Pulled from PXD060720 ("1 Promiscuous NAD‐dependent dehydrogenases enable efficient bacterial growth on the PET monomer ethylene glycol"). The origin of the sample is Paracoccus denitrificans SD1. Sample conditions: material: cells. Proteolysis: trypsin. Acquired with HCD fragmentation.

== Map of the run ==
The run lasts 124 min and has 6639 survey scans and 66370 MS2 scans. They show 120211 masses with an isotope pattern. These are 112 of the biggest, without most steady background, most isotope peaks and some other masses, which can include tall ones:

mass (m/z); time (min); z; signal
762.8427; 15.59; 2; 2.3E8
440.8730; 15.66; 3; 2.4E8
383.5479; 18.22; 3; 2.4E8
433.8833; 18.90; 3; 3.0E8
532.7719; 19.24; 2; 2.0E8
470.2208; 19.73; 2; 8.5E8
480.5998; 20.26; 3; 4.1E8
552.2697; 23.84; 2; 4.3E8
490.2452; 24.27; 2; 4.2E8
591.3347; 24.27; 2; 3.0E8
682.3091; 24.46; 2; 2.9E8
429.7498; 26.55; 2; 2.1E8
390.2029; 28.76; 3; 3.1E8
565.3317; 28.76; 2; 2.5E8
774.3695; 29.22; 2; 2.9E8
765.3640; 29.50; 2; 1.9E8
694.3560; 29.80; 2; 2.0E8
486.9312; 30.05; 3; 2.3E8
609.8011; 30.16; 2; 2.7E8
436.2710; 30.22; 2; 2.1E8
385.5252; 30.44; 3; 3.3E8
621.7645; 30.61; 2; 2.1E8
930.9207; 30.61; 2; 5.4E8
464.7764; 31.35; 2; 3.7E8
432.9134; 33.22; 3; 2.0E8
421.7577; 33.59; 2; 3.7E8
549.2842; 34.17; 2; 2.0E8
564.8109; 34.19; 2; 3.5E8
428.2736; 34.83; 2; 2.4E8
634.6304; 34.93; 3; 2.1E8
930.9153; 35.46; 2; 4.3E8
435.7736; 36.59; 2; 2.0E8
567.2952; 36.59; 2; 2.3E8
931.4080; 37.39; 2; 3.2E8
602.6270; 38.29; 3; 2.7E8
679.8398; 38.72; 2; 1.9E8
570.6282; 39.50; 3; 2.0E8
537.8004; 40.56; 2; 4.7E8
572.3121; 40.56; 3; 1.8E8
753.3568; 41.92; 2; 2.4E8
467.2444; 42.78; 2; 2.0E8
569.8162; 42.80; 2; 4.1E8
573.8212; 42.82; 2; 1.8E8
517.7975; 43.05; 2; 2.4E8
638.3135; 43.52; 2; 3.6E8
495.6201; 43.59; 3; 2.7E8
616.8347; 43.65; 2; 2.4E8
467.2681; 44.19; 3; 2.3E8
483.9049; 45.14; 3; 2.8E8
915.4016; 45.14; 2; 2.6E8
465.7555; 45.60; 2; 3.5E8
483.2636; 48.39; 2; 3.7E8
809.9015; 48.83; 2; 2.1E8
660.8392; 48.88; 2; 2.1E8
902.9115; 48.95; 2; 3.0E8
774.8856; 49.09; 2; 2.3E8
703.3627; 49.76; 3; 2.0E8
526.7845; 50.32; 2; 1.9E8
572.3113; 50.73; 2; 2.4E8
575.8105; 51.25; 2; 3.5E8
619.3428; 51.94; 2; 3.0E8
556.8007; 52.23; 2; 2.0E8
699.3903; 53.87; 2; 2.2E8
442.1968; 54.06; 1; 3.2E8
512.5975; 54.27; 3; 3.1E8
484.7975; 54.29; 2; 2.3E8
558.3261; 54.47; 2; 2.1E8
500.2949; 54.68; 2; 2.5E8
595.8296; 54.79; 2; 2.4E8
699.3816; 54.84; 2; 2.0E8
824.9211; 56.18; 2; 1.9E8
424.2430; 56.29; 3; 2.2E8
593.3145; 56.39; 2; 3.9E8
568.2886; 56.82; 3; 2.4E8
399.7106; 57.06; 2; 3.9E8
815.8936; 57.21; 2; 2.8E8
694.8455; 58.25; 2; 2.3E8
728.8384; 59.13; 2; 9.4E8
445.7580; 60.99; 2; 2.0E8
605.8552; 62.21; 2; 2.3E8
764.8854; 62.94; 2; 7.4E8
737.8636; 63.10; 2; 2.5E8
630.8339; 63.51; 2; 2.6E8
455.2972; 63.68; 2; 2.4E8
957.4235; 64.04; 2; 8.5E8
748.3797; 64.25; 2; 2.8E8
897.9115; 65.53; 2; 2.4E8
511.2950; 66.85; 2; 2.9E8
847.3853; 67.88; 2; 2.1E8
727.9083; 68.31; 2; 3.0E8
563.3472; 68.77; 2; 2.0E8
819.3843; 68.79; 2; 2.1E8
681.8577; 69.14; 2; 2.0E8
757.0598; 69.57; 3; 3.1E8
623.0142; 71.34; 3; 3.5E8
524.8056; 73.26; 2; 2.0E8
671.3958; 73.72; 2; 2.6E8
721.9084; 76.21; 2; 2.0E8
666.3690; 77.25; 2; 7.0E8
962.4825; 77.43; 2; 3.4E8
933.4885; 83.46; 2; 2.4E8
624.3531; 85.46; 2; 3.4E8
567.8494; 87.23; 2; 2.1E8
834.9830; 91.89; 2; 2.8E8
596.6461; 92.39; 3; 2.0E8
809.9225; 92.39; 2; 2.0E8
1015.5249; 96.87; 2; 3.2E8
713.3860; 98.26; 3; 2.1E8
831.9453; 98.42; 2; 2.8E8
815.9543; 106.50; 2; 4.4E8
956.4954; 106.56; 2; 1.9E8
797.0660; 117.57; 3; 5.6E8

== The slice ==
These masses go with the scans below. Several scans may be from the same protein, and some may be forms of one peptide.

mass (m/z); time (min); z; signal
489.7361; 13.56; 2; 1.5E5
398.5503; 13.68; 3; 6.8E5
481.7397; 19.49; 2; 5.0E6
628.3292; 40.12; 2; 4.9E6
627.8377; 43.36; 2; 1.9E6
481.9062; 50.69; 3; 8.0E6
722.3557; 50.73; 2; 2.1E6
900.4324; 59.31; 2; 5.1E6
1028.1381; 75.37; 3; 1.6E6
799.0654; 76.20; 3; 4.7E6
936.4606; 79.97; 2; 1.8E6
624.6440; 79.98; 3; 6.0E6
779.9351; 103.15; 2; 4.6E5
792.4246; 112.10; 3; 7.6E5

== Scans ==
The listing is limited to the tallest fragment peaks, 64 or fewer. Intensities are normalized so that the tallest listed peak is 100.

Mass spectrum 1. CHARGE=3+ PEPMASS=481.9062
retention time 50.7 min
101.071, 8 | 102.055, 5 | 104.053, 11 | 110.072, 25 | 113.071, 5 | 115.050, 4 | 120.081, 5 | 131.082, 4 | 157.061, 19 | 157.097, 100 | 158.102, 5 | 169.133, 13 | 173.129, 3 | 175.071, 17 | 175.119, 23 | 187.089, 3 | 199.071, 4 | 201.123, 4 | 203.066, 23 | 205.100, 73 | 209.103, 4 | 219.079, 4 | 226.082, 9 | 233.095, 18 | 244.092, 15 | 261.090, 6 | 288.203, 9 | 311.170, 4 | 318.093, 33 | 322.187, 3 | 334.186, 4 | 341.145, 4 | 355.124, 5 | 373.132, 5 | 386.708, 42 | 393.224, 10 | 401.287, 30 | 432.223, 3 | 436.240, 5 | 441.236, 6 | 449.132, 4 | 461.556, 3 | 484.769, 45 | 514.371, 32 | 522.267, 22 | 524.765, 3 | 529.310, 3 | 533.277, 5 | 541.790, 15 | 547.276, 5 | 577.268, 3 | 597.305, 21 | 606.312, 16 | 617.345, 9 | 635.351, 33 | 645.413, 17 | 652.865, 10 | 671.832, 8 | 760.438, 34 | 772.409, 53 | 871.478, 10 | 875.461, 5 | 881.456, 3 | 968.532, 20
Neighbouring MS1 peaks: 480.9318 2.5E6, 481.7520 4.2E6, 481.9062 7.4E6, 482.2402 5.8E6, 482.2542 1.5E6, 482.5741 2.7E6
Peak assignments: 175.12 [y1]; 322.19 [y2]; 393.22 [y3]; 522.27 [y4]; 635.35 [y5]; 772.41 [y6]; 386.71 [y6(2+)]; 871.48 [y7]; 436.24 [y7(2+)]; 968.53 [y8]; 484.77 [y8(2+)]; 541.79 [y9(2+)]; 606.31 [y10(2+)]; 671.83 [y11(2+)]; 233.10 [b2]; 617.35 [y5-18]; 533.28 [y9-17(2+)]; 597.31 [y10-18(2+)]; 205.10 [a2]; 226.08 [internal EN-18]; 244.09 [internal EN]; 261.09 [internal ME]; 311.17 [internal NPV]; 334.19 [internal PVH]; 341.15 [internal ENP]; 102.06 [immonium E]; 104.05 [immonium M]; 110.07 [immonium H]; 120.08 [immonium F]
Match: TMENPVHIEAFR
P(correct): 99%
Probably mixed in: SDDMIILR [z=2] - 203.07 [b2]; 288.20 [y2]; 318.09 [b3]; 401.29 [y3]; 449.13 [b4]; 514.37 [y4]; 645.41 [y5]; 760.44 [y6]; 875.46 [y7]

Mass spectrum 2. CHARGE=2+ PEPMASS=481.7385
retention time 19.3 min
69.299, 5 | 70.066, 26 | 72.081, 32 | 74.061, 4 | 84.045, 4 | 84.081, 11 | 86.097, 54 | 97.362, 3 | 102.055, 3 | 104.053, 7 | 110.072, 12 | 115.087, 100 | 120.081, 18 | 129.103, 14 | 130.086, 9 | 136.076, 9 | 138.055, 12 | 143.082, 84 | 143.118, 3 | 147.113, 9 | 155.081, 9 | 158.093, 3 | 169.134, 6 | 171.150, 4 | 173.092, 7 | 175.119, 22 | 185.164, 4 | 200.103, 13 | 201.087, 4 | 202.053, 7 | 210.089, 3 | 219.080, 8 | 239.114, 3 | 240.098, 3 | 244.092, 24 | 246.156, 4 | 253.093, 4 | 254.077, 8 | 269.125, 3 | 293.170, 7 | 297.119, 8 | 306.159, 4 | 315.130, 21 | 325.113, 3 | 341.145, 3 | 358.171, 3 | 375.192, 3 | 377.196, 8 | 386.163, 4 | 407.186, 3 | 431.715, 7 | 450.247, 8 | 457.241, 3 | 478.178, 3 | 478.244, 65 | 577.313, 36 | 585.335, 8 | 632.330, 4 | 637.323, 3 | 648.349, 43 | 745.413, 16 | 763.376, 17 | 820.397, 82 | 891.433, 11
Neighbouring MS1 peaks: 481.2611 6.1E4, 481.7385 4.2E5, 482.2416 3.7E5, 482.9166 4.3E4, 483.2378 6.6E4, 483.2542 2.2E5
Peak assignments: 175.12 [y1]; 306.16 [y2]; 377.20 [y3]; 478.24 [y4]; 577.31 [y5]; 648.35 [y6]; 763.38 [y7]; 820.40 [y8]; 891.43 [y9]; 143.08 [b2]; 200.10 [b3]; 315.13 [b4]; 386.16 [b5]; 158.09 [y1-17]; 297.12 [b4-18]; 115.09 [a2]; 358.17 [a5]; 155.08 [internal TA-18]; 173.09 [internal TA]; 244.09 [internal AGD]; 72.08 [immonium V]; 74.06 [immonium T]; 104.05 [immonium M]
Match: AAGDAVTAMR
P(correct): 99%

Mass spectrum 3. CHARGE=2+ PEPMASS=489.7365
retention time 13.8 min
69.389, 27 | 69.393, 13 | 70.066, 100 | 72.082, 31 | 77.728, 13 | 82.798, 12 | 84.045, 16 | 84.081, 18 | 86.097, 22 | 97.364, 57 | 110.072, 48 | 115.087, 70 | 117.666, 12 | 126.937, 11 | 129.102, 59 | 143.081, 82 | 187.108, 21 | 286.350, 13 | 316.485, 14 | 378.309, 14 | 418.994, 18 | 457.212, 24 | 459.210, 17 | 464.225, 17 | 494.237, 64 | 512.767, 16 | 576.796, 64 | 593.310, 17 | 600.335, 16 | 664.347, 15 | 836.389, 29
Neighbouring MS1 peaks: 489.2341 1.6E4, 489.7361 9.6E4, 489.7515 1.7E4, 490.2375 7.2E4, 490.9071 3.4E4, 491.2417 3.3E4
Against scan 2, the neutral mass is about 16.00 Da heavier. Shared peaks include that scan's b2. Shifted by that mass: that scan's y4 to 494.24, y5 to 593.31, y6 to 664.35, y8 to 836.39.
Peak assignments: 494.24 [y4]; 593.31 [y5]; 664.35 [y6]; 836.39 [y8]; 143.08 [b2]; 115.09 [a2]; 72.08 [immonium V]
Match: AAGDAVTAM[+15.9949]R
P(correct): 90%

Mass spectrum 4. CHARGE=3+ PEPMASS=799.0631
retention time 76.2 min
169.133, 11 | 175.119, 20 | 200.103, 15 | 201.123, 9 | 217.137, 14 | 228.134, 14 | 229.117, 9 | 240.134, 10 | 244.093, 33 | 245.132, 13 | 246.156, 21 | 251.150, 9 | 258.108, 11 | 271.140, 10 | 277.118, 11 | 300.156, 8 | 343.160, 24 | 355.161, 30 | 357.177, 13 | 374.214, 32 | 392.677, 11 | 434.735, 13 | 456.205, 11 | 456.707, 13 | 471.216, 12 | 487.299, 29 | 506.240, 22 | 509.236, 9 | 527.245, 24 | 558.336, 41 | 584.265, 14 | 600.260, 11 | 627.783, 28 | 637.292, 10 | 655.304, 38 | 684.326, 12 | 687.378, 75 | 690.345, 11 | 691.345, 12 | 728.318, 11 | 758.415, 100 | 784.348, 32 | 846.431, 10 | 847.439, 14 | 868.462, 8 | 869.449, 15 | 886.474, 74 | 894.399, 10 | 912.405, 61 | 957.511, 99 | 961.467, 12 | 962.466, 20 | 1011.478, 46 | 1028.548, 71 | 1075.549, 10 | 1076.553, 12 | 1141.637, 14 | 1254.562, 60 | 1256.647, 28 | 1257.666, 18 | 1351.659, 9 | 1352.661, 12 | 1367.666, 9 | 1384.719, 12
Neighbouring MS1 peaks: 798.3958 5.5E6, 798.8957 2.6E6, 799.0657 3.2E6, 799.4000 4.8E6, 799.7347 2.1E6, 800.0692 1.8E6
Peak assignments: none
Match: no reliable match

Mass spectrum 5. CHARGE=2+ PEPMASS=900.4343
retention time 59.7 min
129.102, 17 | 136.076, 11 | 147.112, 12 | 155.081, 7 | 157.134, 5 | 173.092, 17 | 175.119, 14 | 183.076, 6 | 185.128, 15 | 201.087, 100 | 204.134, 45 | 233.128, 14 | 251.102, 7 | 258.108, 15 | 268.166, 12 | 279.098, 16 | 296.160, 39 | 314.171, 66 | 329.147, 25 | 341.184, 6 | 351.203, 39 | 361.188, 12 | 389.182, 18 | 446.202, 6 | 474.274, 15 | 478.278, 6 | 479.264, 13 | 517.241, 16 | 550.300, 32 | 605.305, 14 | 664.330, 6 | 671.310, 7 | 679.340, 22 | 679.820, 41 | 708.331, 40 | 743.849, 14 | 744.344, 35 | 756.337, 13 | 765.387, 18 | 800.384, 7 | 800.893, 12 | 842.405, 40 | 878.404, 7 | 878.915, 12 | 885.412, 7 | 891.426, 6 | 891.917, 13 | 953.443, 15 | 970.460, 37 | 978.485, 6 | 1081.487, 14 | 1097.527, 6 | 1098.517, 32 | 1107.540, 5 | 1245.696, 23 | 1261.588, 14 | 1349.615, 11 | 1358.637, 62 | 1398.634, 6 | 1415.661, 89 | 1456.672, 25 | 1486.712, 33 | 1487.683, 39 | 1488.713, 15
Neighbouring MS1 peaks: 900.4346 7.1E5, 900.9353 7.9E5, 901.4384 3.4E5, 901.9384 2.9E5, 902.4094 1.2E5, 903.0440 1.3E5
Peak assignments: 147.11 [y1]; 204.13 [y2]; 351.20 [y3]; 479.26 [y4]; 550.30 [y5]; 679.34 [y6]; 842.41 [y7]; 970.46 [y8]; 1098.52 [y9]; 1261.59 [y10]; 1358.64 [y11]; 679.82 [y11(2+)]; 1415.66 [y12]; 708.33 [y12(2+)]; 1486.71 [y13]; 743.85 [y13(2+)]; 800.38 [y14(2+)]; 201.09 [b2]; 314.17 [b3]; 129.10 [y1-18]; 953.44 [y8-17]; 1081.49 [y9-17]; 671.31 [y11-17(2+)]; 1398.63 [y12-17]; 183.08 [b2-18]; 296.16 [b3-18]; 173.09 [a2]; 891.43 [precursor-18(2+)]; 891.92 [precursor-17(2+)]; 155.08 [internal GP]; 157.13 [internal AL-28]; 185.13 [internal AL]; 329.15 [internal EAQ]; 389.18 [internal PYQ]; 446.20 [internal GPYQ]; 517.24 [internal PYQQ]; 136.08 [immonium Y]; 800.89 [y14(2+) iso1]
Match: EALAGPYQQYEAQFGK
P(correct): 99%

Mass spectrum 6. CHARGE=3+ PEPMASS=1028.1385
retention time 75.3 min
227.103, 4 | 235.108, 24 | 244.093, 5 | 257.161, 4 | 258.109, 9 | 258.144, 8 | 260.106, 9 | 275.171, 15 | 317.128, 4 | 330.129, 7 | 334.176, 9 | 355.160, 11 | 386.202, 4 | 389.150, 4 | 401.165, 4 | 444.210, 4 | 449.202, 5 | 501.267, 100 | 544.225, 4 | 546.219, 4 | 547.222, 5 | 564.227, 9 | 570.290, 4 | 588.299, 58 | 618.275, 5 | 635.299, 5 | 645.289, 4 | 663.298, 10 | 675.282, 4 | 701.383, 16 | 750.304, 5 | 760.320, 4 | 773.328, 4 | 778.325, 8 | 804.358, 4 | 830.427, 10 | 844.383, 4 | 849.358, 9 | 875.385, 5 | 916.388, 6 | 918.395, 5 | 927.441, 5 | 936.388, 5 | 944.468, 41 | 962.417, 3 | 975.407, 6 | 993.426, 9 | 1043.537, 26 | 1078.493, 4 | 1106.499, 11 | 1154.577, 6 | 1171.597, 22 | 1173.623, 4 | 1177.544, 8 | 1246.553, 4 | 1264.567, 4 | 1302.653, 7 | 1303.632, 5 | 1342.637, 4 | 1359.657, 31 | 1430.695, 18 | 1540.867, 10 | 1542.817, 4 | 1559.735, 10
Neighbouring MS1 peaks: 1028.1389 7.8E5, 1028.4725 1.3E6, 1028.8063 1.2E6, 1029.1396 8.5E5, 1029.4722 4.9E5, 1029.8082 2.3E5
Peak assignments: 275.17 [y2]; 501.27 [y4]; 588.30 [y5]; 701.38 [y6]; 830.43 [y7]; 944.47 [y8]; 1043.54 [y9]; 1171.60 [y10]; 1359.66 [y12]; 1430.70 [y13]; 1559.74 [y14]; 235.11 [b2]; 334.18 [b3]; 449.20 [b4]; 564.23 [b5]; 663.30 [b6]; 778.33 [b7]; 849.36 [b8]; 936.39 [b9]; 1106.50 [b11]; 1177.54 [b12]; 1264.57 [b13]; 257.16 [y2-18]; 258.14 [y2-17]; 386.20 [y3-18]; 570.29 [y5-18]; 927.44 [y8-17]; 1154.58 [y10-17]; 1342.64 [y12-17]; 546.22 [b5-18]; 645.29 [b6-18]; 760.32 [b7-18]; 975.41 [b10-18]; 1246.55 [b13-18]; 635.30 [a6]; 227.10 [internal PE]; 244.09 [internal NE]; 258.11 [internal QE]; 260.11 [internal MQ]; 317.13 [internal GMQ]; 330.13 [internal VDD]; 355.16 [internal PEQ]; 389.15 [internal MQE]; 401.17 [internal DVDA]; 444.21 [internal NELS]
Match: AYVDDVDASGIASMQEAGMQVNELSPEQK
P(correct): 99%

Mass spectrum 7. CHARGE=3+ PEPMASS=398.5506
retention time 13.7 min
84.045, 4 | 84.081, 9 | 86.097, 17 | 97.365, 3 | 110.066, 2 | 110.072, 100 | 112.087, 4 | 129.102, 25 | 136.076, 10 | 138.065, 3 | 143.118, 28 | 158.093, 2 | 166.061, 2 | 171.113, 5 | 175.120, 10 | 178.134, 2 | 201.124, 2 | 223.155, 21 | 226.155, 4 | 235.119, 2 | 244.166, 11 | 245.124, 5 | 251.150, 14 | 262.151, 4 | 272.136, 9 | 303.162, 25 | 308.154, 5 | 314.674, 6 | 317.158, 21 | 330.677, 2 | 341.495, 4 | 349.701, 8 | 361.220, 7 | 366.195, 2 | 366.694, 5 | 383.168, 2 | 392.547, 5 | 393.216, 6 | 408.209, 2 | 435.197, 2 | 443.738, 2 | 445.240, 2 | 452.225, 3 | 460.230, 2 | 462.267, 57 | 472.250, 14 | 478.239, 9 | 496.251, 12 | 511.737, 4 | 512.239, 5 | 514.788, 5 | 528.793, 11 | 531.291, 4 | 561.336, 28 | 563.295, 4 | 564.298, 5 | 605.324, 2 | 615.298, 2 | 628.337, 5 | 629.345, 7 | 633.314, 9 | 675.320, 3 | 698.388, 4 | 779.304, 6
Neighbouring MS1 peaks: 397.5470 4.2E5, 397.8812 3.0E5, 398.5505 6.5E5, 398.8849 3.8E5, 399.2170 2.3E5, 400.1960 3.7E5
Peak assignments: 175.12 [y1]; 262.15 [y2]; 361.22 [y3]; 462.27 [y4]; 561.34 [y5]; 698.39 [y6]; 349.70 [y6(2+)]; 393.22 [y7(2+)]; 443.74 [y8(2+)]; 472.25 [y9(2+)]; 528.79 [y10(2+)]; 251.15 [b2]; 496.25 [b5]; 633.31 [b6]; 317.16 [b6(2+)]; 366.69 [b7(2+)]; 158.09 [y1-17]; 245.12 [y2-17]; 445.24 [y4-17]; 478.24 [b5-18]; 615.30 [b6-18]; 308.15 [b6-18(2+)]; 408.21 [b8-18(2+)]; 223.16 [a2]; 392.55 [precursor-18(3+)]; 143.12 [internal LG-28]; 171.11 [internal LG]; 201.12 [internal VT]; 383.17 [internal GTSH]; 86.10 [immonium L/I]; 110.07 [immonium H]; 112.09 [immonium R-17]
Match: HLGTSHVTVSR
P(correct): 99%
Probably mixed in: RDYKPLDQR [z=3] - 272.14 [b2]; 435.20 [b3]; 531.29 [y4]; 563.30 [b4]; 628.34 [y5]

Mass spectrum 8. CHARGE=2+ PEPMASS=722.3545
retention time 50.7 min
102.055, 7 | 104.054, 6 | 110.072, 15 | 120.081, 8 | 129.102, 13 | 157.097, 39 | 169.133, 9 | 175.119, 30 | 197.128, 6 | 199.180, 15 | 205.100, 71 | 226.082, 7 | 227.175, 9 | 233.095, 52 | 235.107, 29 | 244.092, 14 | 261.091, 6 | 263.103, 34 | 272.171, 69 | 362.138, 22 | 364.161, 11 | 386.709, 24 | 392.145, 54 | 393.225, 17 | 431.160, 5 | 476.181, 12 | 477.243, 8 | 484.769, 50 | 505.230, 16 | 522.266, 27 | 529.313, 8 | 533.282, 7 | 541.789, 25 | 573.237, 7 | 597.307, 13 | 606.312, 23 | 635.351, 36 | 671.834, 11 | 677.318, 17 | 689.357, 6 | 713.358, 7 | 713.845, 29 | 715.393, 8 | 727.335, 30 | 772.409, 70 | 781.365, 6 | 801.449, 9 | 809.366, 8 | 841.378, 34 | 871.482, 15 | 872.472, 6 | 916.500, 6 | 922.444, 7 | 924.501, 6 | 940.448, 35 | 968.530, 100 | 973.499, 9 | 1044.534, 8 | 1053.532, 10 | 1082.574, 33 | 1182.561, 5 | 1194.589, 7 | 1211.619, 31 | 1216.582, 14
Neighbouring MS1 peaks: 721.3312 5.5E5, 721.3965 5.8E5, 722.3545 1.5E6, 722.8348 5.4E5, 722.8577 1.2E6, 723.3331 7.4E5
Same neutral mass as scan 1, in a different charge state and at about the same time. Recurring here: that scan's y6, y6(2+), y7, y8, y8(2+), y9(2+), y10(2+) and y11(2+).
Peak assignments: 175.12 [y1]; 393.23 [y3]; 522.27 [y4]; 635.35 [y5]; 772.41 [y6]; 386.71 [y6(2+)]; 871.48 [y7]; 968.53 [y8]; 484.77 [y8(2+)]; 1082.57 [y9]; 541.79 [y9(2+)]; 1211.62 [y10]; 606.31 [y10(2+)]; 671.83 [y11(2+)]; 233.10 [b2]; 362.14 [b3]; 476.18 [b4]; 573.24 [b5]; 809.37 [b7]; 922.44 [b8]; 533.28 [y9-17(2+)]; 1194.59 [y10-17]; 597.31 [y10-18(2+)]; 205.10 [a2]; 781.37 [a7]; 713.85 [precursor-17(2+)]; 169.13 [internal PV-28]; 197.13 [internal PV]; 226.08 [internal EN-18]; 244.09 [internal EN]; 261.09 [internal ME]; 102.06 [immonium E]; 104.05 [immonium M]; 110.07 [immonium H]; 120.08 [immonium F]
Match: TMENPVHIEAFR
P(correct): 99%
Probably mixed in: DFEIVNPENDPR [z=2] - 263.10 [b2]; 272.17 [y2]; 392.15 [b3]; 505.23 [b4]; 727.34 [y6]; 841.38 [y7]; 940.45 [y8]; 1053.53 [y9]

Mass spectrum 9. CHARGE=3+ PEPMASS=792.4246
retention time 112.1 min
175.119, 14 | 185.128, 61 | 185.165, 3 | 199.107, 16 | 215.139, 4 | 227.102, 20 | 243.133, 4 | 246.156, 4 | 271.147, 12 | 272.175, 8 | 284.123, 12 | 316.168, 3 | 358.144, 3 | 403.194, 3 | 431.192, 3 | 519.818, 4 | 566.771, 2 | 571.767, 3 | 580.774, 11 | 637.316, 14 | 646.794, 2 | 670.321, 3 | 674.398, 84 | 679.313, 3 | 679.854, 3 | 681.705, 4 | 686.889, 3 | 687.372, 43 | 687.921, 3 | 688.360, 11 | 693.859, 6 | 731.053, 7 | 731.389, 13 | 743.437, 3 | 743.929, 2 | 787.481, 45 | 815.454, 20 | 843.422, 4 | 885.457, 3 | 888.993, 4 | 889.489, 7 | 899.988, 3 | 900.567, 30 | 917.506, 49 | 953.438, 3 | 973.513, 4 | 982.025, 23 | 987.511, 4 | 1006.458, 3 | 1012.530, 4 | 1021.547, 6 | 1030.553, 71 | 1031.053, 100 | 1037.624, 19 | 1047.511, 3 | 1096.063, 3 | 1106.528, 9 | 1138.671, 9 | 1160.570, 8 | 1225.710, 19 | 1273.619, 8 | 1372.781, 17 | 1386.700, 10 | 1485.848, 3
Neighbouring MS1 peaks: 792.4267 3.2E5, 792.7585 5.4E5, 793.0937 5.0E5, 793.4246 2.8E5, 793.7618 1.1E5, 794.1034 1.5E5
Peak assignments: 175.12 [y1]; 246.16 [y2]; 674.40 [y6]; 787.48 [y7]; 900.57 [y8]; 1037.62 [y9]; 1138.67 [y10]; 1225.71 [y11]; 1372.78 [y12]; 686.89 [y12(2+)]; 1485.85 [y13]; 743.44 [y13(2+)]; 815.45 [y15(2+)]; 888.99 [y16(2+)]; 917.51 [y17(2+)]; 982.03 [y18(2+)]; 1030.55 [y19(2+)]; 687.37 [y19(3+)]; 1096.06 [y20(2+)]; 731.05 [y20(3+)]; 185.13 [b2]; 316.17 [b3]; 973.51 [y18-17(2+)]; 1021.55 [y19-18(2+)]; 199.11 [internal PE-28]; 227.10 [internal PE]; 284.12 [internal PEG]; 358.14 [internal MPE]; 431.19 [internal PEGF]; 731.39 [y20(3+) iso1]; 889.49 [y16(2+) iso1]; 1031.05 [y19(2+) iso1]
Match: LAMPEGFGSLFSTHLLPAFIAR
P(correct): 99%

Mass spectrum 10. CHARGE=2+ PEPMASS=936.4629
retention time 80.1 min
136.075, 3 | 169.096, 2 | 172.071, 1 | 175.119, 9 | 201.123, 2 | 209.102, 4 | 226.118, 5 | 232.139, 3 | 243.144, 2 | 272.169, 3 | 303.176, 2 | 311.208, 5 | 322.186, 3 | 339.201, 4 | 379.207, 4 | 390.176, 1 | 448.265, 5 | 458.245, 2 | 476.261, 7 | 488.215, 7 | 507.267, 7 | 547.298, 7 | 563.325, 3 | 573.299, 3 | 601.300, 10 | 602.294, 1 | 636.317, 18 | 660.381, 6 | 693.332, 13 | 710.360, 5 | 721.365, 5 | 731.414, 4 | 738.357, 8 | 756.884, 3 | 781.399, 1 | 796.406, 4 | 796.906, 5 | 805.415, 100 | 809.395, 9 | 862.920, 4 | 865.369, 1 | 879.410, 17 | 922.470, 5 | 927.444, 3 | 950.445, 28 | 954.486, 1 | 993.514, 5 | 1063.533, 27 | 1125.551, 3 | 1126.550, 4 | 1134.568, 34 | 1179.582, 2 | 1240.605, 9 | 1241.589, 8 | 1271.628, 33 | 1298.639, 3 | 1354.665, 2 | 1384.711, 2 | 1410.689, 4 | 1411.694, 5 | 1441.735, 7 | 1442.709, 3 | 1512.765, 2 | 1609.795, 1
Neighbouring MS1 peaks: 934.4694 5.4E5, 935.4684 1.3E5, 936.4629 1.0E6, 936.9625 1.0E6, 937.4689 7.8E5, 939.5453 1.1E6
Peak assignments: 175.12 [y1]; 322.19 [y2]; 379.21 [y3]; 507.27 [y4]; 636.32 [y5]; 693.33 [y6]; 879.41 [y7]; 950.45 [y8]; 1063.53 [y9]; 1134.57 [y10]; 1271.63 [y11]; 1384.71 [y12]; 1441.74 [y13]; 721.37 [y13(2+)]; 1512.77 [y14]; 756.88 [y14(2+)]; 805.42 [y15(2+)]; 862.92 [y16(2+)]; 488.22 [b5]; 601.30 [b6]; 738.36 [b7]; 809.40 [b8]; 922.47 [b9]; 993.51 [b10]; 1179.58 [b11]; 796.41 [y15-18(2+)]; 796.91 [y15-17(2+)]; 573.30 [a6]; 710.36 [a7]; 781.40 [a8]; 927.44 [precursor-18(2+)]; 169.10 [internal PA]; 209.10 [internal HA]; 226.12 [internal PAG]; 339.20 [internal PAGL]; 476.26 [internal PAGLH]; 547.30 [internal PAGLHA]
Match: FDPAGLHALAWGEQGFR
P(correct): 99%

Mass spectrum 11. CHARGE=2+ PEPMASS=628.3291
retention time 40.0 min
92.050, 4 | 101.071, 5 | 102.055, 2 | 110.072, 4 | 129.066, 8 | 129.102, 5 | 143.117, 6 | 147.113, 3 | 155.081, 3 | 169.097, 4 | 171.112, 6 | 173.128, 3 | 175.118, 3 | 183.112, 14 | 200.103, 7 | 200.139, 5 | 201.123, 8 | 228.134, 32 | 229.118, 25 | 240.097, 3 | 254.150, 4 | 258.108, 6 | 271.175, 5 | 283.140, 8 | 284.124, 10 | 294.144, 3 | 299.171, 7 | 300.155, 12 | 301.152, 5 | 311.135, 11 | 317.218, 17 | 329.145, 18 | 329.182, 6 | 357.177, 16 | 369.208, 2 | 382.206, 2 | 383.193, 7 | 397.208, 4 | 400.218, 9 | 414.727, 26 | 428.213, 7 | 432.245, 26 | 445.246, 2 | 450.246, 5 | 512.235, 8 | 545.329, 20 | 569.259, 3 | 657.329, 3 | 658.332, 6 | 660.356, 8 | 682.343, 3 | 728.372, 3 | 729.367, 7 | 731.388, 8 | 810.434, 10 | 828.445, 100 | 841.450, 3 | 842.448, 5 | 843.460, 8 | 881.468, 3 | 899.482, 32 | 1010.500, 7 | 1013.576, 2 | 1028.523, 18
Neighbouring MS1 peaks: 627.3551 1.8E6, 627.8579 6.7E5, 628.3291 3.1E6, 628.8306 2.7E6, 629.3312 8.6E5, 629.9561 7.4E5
Peak assignments: 147.11 [y1]; 317.22 [y3]; 432.25 [y4]; 545.33 [y5]; 660.36 [y6]; 731.39 [y7]; 828.45 [y8]; 414.73 [y8(2+)]; 899.48 [y9]; 450.25 [y9(2+)]; 1028.52 [y10]; 129.07 [b2]; 228.13 [b3]; 357.18 [b4]; 428.21 [b5]; 129.10 [y1-18]; 810.43 [y8-18]; 881.47 [y9-18]; 101.07 [a2]; 200.14 [a3]; 329.18 [a4]; 400.22 [a5]; 143.12 [internal AV-28]; 169.10 [internal AP]; 171.11 [internal AV]; 201.12 [internal VE-28]; 229.12 [internal VE]; 284.12 [internal PAD]; 300.16 [internal AVE]; 397.21 [internal VEAP]; 512.24 [internal PADLN[+0.9840]]; 569.26 [internal PADLN[+0.9840]G]; 102.06 [immonium E]
Match: GAVEAPADLN[+0.9840]GLK
P(correct): 99%

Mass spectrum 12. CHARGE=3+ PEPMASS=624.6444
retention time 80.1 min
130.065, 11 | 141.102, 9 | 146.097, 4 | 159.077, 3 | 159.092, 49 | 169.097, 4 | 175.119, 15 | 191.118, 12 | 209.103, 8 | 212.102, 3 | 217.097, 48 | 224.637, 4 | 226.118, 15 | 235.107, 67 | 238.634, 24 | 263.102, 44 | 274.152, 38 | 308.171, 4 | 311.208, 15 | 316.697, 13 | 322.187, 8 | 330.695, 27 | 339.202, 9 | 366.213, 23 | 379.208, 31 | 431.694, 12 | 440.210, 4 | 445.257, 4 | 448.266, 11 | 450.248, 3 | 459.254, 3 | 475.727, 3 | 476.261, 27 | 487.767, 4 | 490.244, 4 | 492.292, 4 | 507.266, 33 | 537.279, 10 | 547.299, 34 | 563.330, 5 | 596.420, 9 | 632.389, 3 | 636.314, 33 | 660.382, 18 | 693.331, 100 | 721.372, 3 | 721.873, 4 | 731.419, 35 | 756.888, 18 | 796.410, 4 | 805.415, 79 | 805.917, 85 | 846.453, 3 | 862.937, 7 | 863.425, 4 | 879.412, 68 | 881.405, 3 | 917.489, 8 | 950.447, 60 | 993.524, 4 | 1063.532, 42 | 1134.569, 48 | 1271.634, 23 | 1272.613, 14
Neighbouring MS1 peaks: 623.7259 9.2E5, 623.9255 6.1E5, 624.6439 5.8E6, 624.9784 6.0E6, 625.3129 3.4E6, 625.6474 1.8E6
The same neutral mass as scan 10, at another charge and at about the same time. The peaks in common include scan 10's y7, y8, y9, y10, y11, y13(2+), y14(2+) and y15(2+).
Peak assignments: 175.12 [y1]; 322.19 [y2]; 379.21 [y3]; 507.27 [y4]; 636.31 [y5]; 693.33 [y6]; 879.41 [y7]; 440.21 [y7(2+)]; 950.45 [y8]; 475.73 [y8(2+)]; 1063.53 [y9]; 1134.57 [y10]; 1271.63 [y11]; 721.37 [y13(2+)]; 756.89 [y14(2+)]; 805.42 [y15(2+)]; 537.28 [y15(3+)]; 263.10 [b2]; 993.52 [b10]; 490.24 [y4-17]; 431.69 [y7-17(2+)]; 796.41 [y15-18(2+)]; 235.11 [a2]; 141.10 [internal PA-28]; 169.10 [internal PA]; 209.10 [internal HA]; 226.12 [internal PAG]; 308.17 [internal GLH]; 339.20 [internal PAGL]; 476.26 [internal PAGLH]; 547.30 [internal PAGLHA]; 159.09 [immonium W]; 721.87 [y13(2+) iso1]; 805.92 [y15(2+) iso1]
Match: FDPAGLHALAWGEQGFR
P(correct): 99%

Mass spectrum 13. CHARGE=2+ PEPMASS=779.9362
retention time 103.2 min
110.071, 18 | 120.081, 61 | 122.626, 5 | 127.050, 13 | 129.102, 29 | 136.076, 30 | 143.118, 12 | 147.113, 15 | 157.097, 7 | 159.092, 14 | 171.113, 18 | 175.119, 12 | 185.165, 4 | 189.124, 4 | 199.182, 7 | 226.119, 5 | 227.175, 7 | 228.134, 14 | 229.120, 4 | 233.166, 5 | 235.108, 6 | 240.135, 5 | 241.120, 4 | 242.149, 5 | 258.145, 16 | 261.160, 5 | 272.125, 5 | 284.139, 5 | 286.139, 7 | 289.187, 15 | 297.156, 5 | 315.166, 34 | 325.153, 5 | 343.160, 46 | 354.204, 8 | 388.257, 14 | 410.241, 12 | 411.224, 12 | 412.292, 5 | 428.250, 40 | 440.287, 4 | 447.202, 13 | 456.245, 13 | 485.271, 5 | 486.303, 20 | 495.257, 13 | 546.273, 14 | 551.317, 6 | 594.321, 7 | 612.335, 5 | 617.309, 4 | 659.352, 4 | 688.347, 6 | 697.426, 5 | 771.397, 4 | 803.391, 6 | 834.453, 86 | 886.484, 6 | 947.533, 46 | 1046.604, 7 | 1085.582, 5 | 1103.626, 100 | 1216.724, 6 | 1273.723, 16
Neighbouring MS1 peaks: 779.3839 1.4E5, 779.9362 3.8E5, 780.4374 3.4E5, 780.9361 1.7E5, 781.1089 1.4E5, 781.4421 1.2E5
Peak assignments: 147.11 [y1]; 289.19 [y3]; 388.26 [y4]; 551.32 [y5]; 834.45 [y7]; 947.53 [y8]; 1046.60 [y9]; 1103.63 [y10]; 1273.72 [y12]; 286.14 [b3]; 343.16 [b4]; 456.25 [b5]; 612.34 [b7]; 129.10 [y1-18]; 325.15 [b4-18]; 495.26 [b6-18]; 594.32 [b7-18]; 258.15 [a3]; 315.17 [a4]; 428.25 [a5]; 143.12 [internal GL-28]; 157.10 [internal GV]; 171.11 [internal GL]; 228.13 [internal GLG]; 242.15 [internal VAA]; 284.14 [internal PW]; 447.20 [internal PWY]; 546.27 [internal PWYV]; 617.31 [internal PWYVA]; 688.35 [internal PWYVAA]; 136.08 [immonium Y]; 159.09 [immonium W]
Match: N[+0.9840]GLGIGVLPWYVAAK
P(correct): 98%

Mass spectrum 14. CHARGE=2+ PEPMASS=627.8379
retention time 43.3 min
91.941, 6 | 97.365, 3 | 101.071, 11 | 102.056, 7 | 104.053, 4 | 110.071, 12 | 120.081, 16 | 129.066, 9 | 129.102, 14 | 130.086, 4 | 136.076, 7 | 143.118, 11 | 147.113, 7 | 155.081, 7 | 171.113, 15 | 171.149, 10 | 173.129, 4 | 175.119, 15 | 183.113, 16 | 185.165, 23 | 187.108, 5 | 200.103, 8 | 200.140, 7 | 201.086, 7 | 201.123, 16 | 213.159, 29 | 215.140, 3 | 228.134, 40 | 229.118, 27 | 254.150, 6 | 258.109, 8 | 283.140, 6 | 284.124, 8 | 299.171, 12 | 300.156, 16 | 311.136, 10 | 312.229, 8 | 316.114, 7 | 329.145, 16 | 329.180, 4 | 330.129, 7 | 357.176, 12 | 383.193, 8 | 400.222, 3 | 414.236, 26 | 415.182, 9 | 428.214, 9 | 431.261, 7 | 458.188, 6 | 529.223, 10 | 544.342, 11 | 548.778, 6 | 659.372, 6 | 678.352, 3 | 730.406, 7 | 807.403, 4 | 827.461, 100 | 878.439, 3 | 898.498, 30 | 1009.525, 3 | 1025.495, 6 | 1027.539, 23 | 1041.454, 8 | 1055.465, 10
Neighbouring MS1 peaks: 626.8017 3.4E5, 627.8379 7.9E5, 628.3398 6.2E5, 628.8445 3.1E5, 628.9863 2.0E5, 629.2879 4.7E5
Against scan 11, this peptide measures about 0.98 Da lighter. The peaks in common include scan 11's b2, b3, b4, b5 and y1. Moved by the same mass: that scan's y4 to 431.26, y5 to 544.34, y6 to 659.37, y7 to 730.41, y8 to 827.46.
Peak assignments: 147.11 [y1]; 431.26 [y4]; 544.34 [y5]; 659.37 [y6]; 730.41 [y7]; 827.46 [y8]; 414.24 [y8(2+)]; 898.50 [y9]; 1027.54 [y10]; 129.07 [b2]; 228.13 [b3]; 357.18 [b4]; 428.21 [b5]; 129.10 [y1-18]; 130.09 [y1-17]; 1009.53 [y10-18]; 101.07 [a2]; 200.14 [a3]; 329.18 [a4]; 143.12 [internal AV-28]; 171.11 [internal AV]; 201.09 [internal EA]; 201.12 [internal VE-28]; 229.12 [internal VE]; 284.12 [internal PAD]; 300.16 [internal AVE]; 102.06 [immonium E]
Match: GAVEAPADLNGLK
P(correct): 99%

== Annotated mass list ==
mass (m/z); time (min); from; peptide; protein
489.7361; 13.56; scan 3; AAGDAVTAM[+15.9949]R; TRAP dicarboxylate transporter, DctP subunit (A1BB82)
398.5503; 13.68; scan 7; HLGTSHVTVSR; Transcriptional regulator, LysR family (A1B2S1)
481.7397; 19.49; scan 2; AAGDAVTAMR; TRAP dicarboxylate transporter, DctP subunit (A1BB82)
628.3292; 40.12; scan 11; GAVEAPADLN[+0.9840]GLK; TRAP dicarboxylate transporter, DctP subunit (A1BB82)
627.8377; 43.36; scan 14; GAVEAPADLNGLK; TRAP dicarboxylate transporter, DctP subunit (A1BB82)
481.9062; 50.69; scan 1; TMENPVHIEAFR; TRAP dicarboxylate transporter, DctP subunit (A1BB82)
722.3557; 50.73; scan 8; TMENPVHIEAFR; TRAP dicarboxylate transporter, DctP subunit (A1BB82)
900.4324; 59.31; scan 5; EALAGPYQQYEAQFGK; TRAP dicarboxylate transporter, DctP subunit (A1BB82)
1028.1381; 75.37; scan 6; AYVDDVDASGIASMQEAGMQVNELSPEQK; TRAP dicarboxylate transporter, DctP subunit (A1BB82)
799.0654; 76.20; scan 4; not assigned; -
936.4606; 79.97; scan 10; FDPAGLHALAWGEQGFR; TRAP dicarboxylate transporter, DctP subunit (A1BB82)
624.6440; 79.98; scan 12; FDPAGLHALAWGEQGFR; TRAP dicarboxylate transporter, DctP subunit (A1BB82)
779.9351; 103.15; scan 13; N[+0.9840]GLGIGVLPWYVAAK; Transcriptional regulator, LysR family (A1B2S1)
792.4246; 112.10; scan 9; LAMPEGFGSLFSTHLLPAFIAR; Transcriptional regulator, LysR family (A1B2S1)

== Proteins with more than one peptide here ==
- Scans 1, 2, 3, 5, 6, 8, 10, 11, 12 and 14: 6 peptides of TRAP dicarboxylate transporter, DctP subunit (Pden_4715, A1BB82). These scans cover residues 127-143, 150-162, 165-176, 254-292 and 297-312 of its 322 residues.
- Scans 7, 9 and 13: 3 peptides of Transcriptional regulator, LysR family (Pden_1718, A1B2S1). These scans cover residues 27-37, 97-118 and 231-245 of its 305 residues.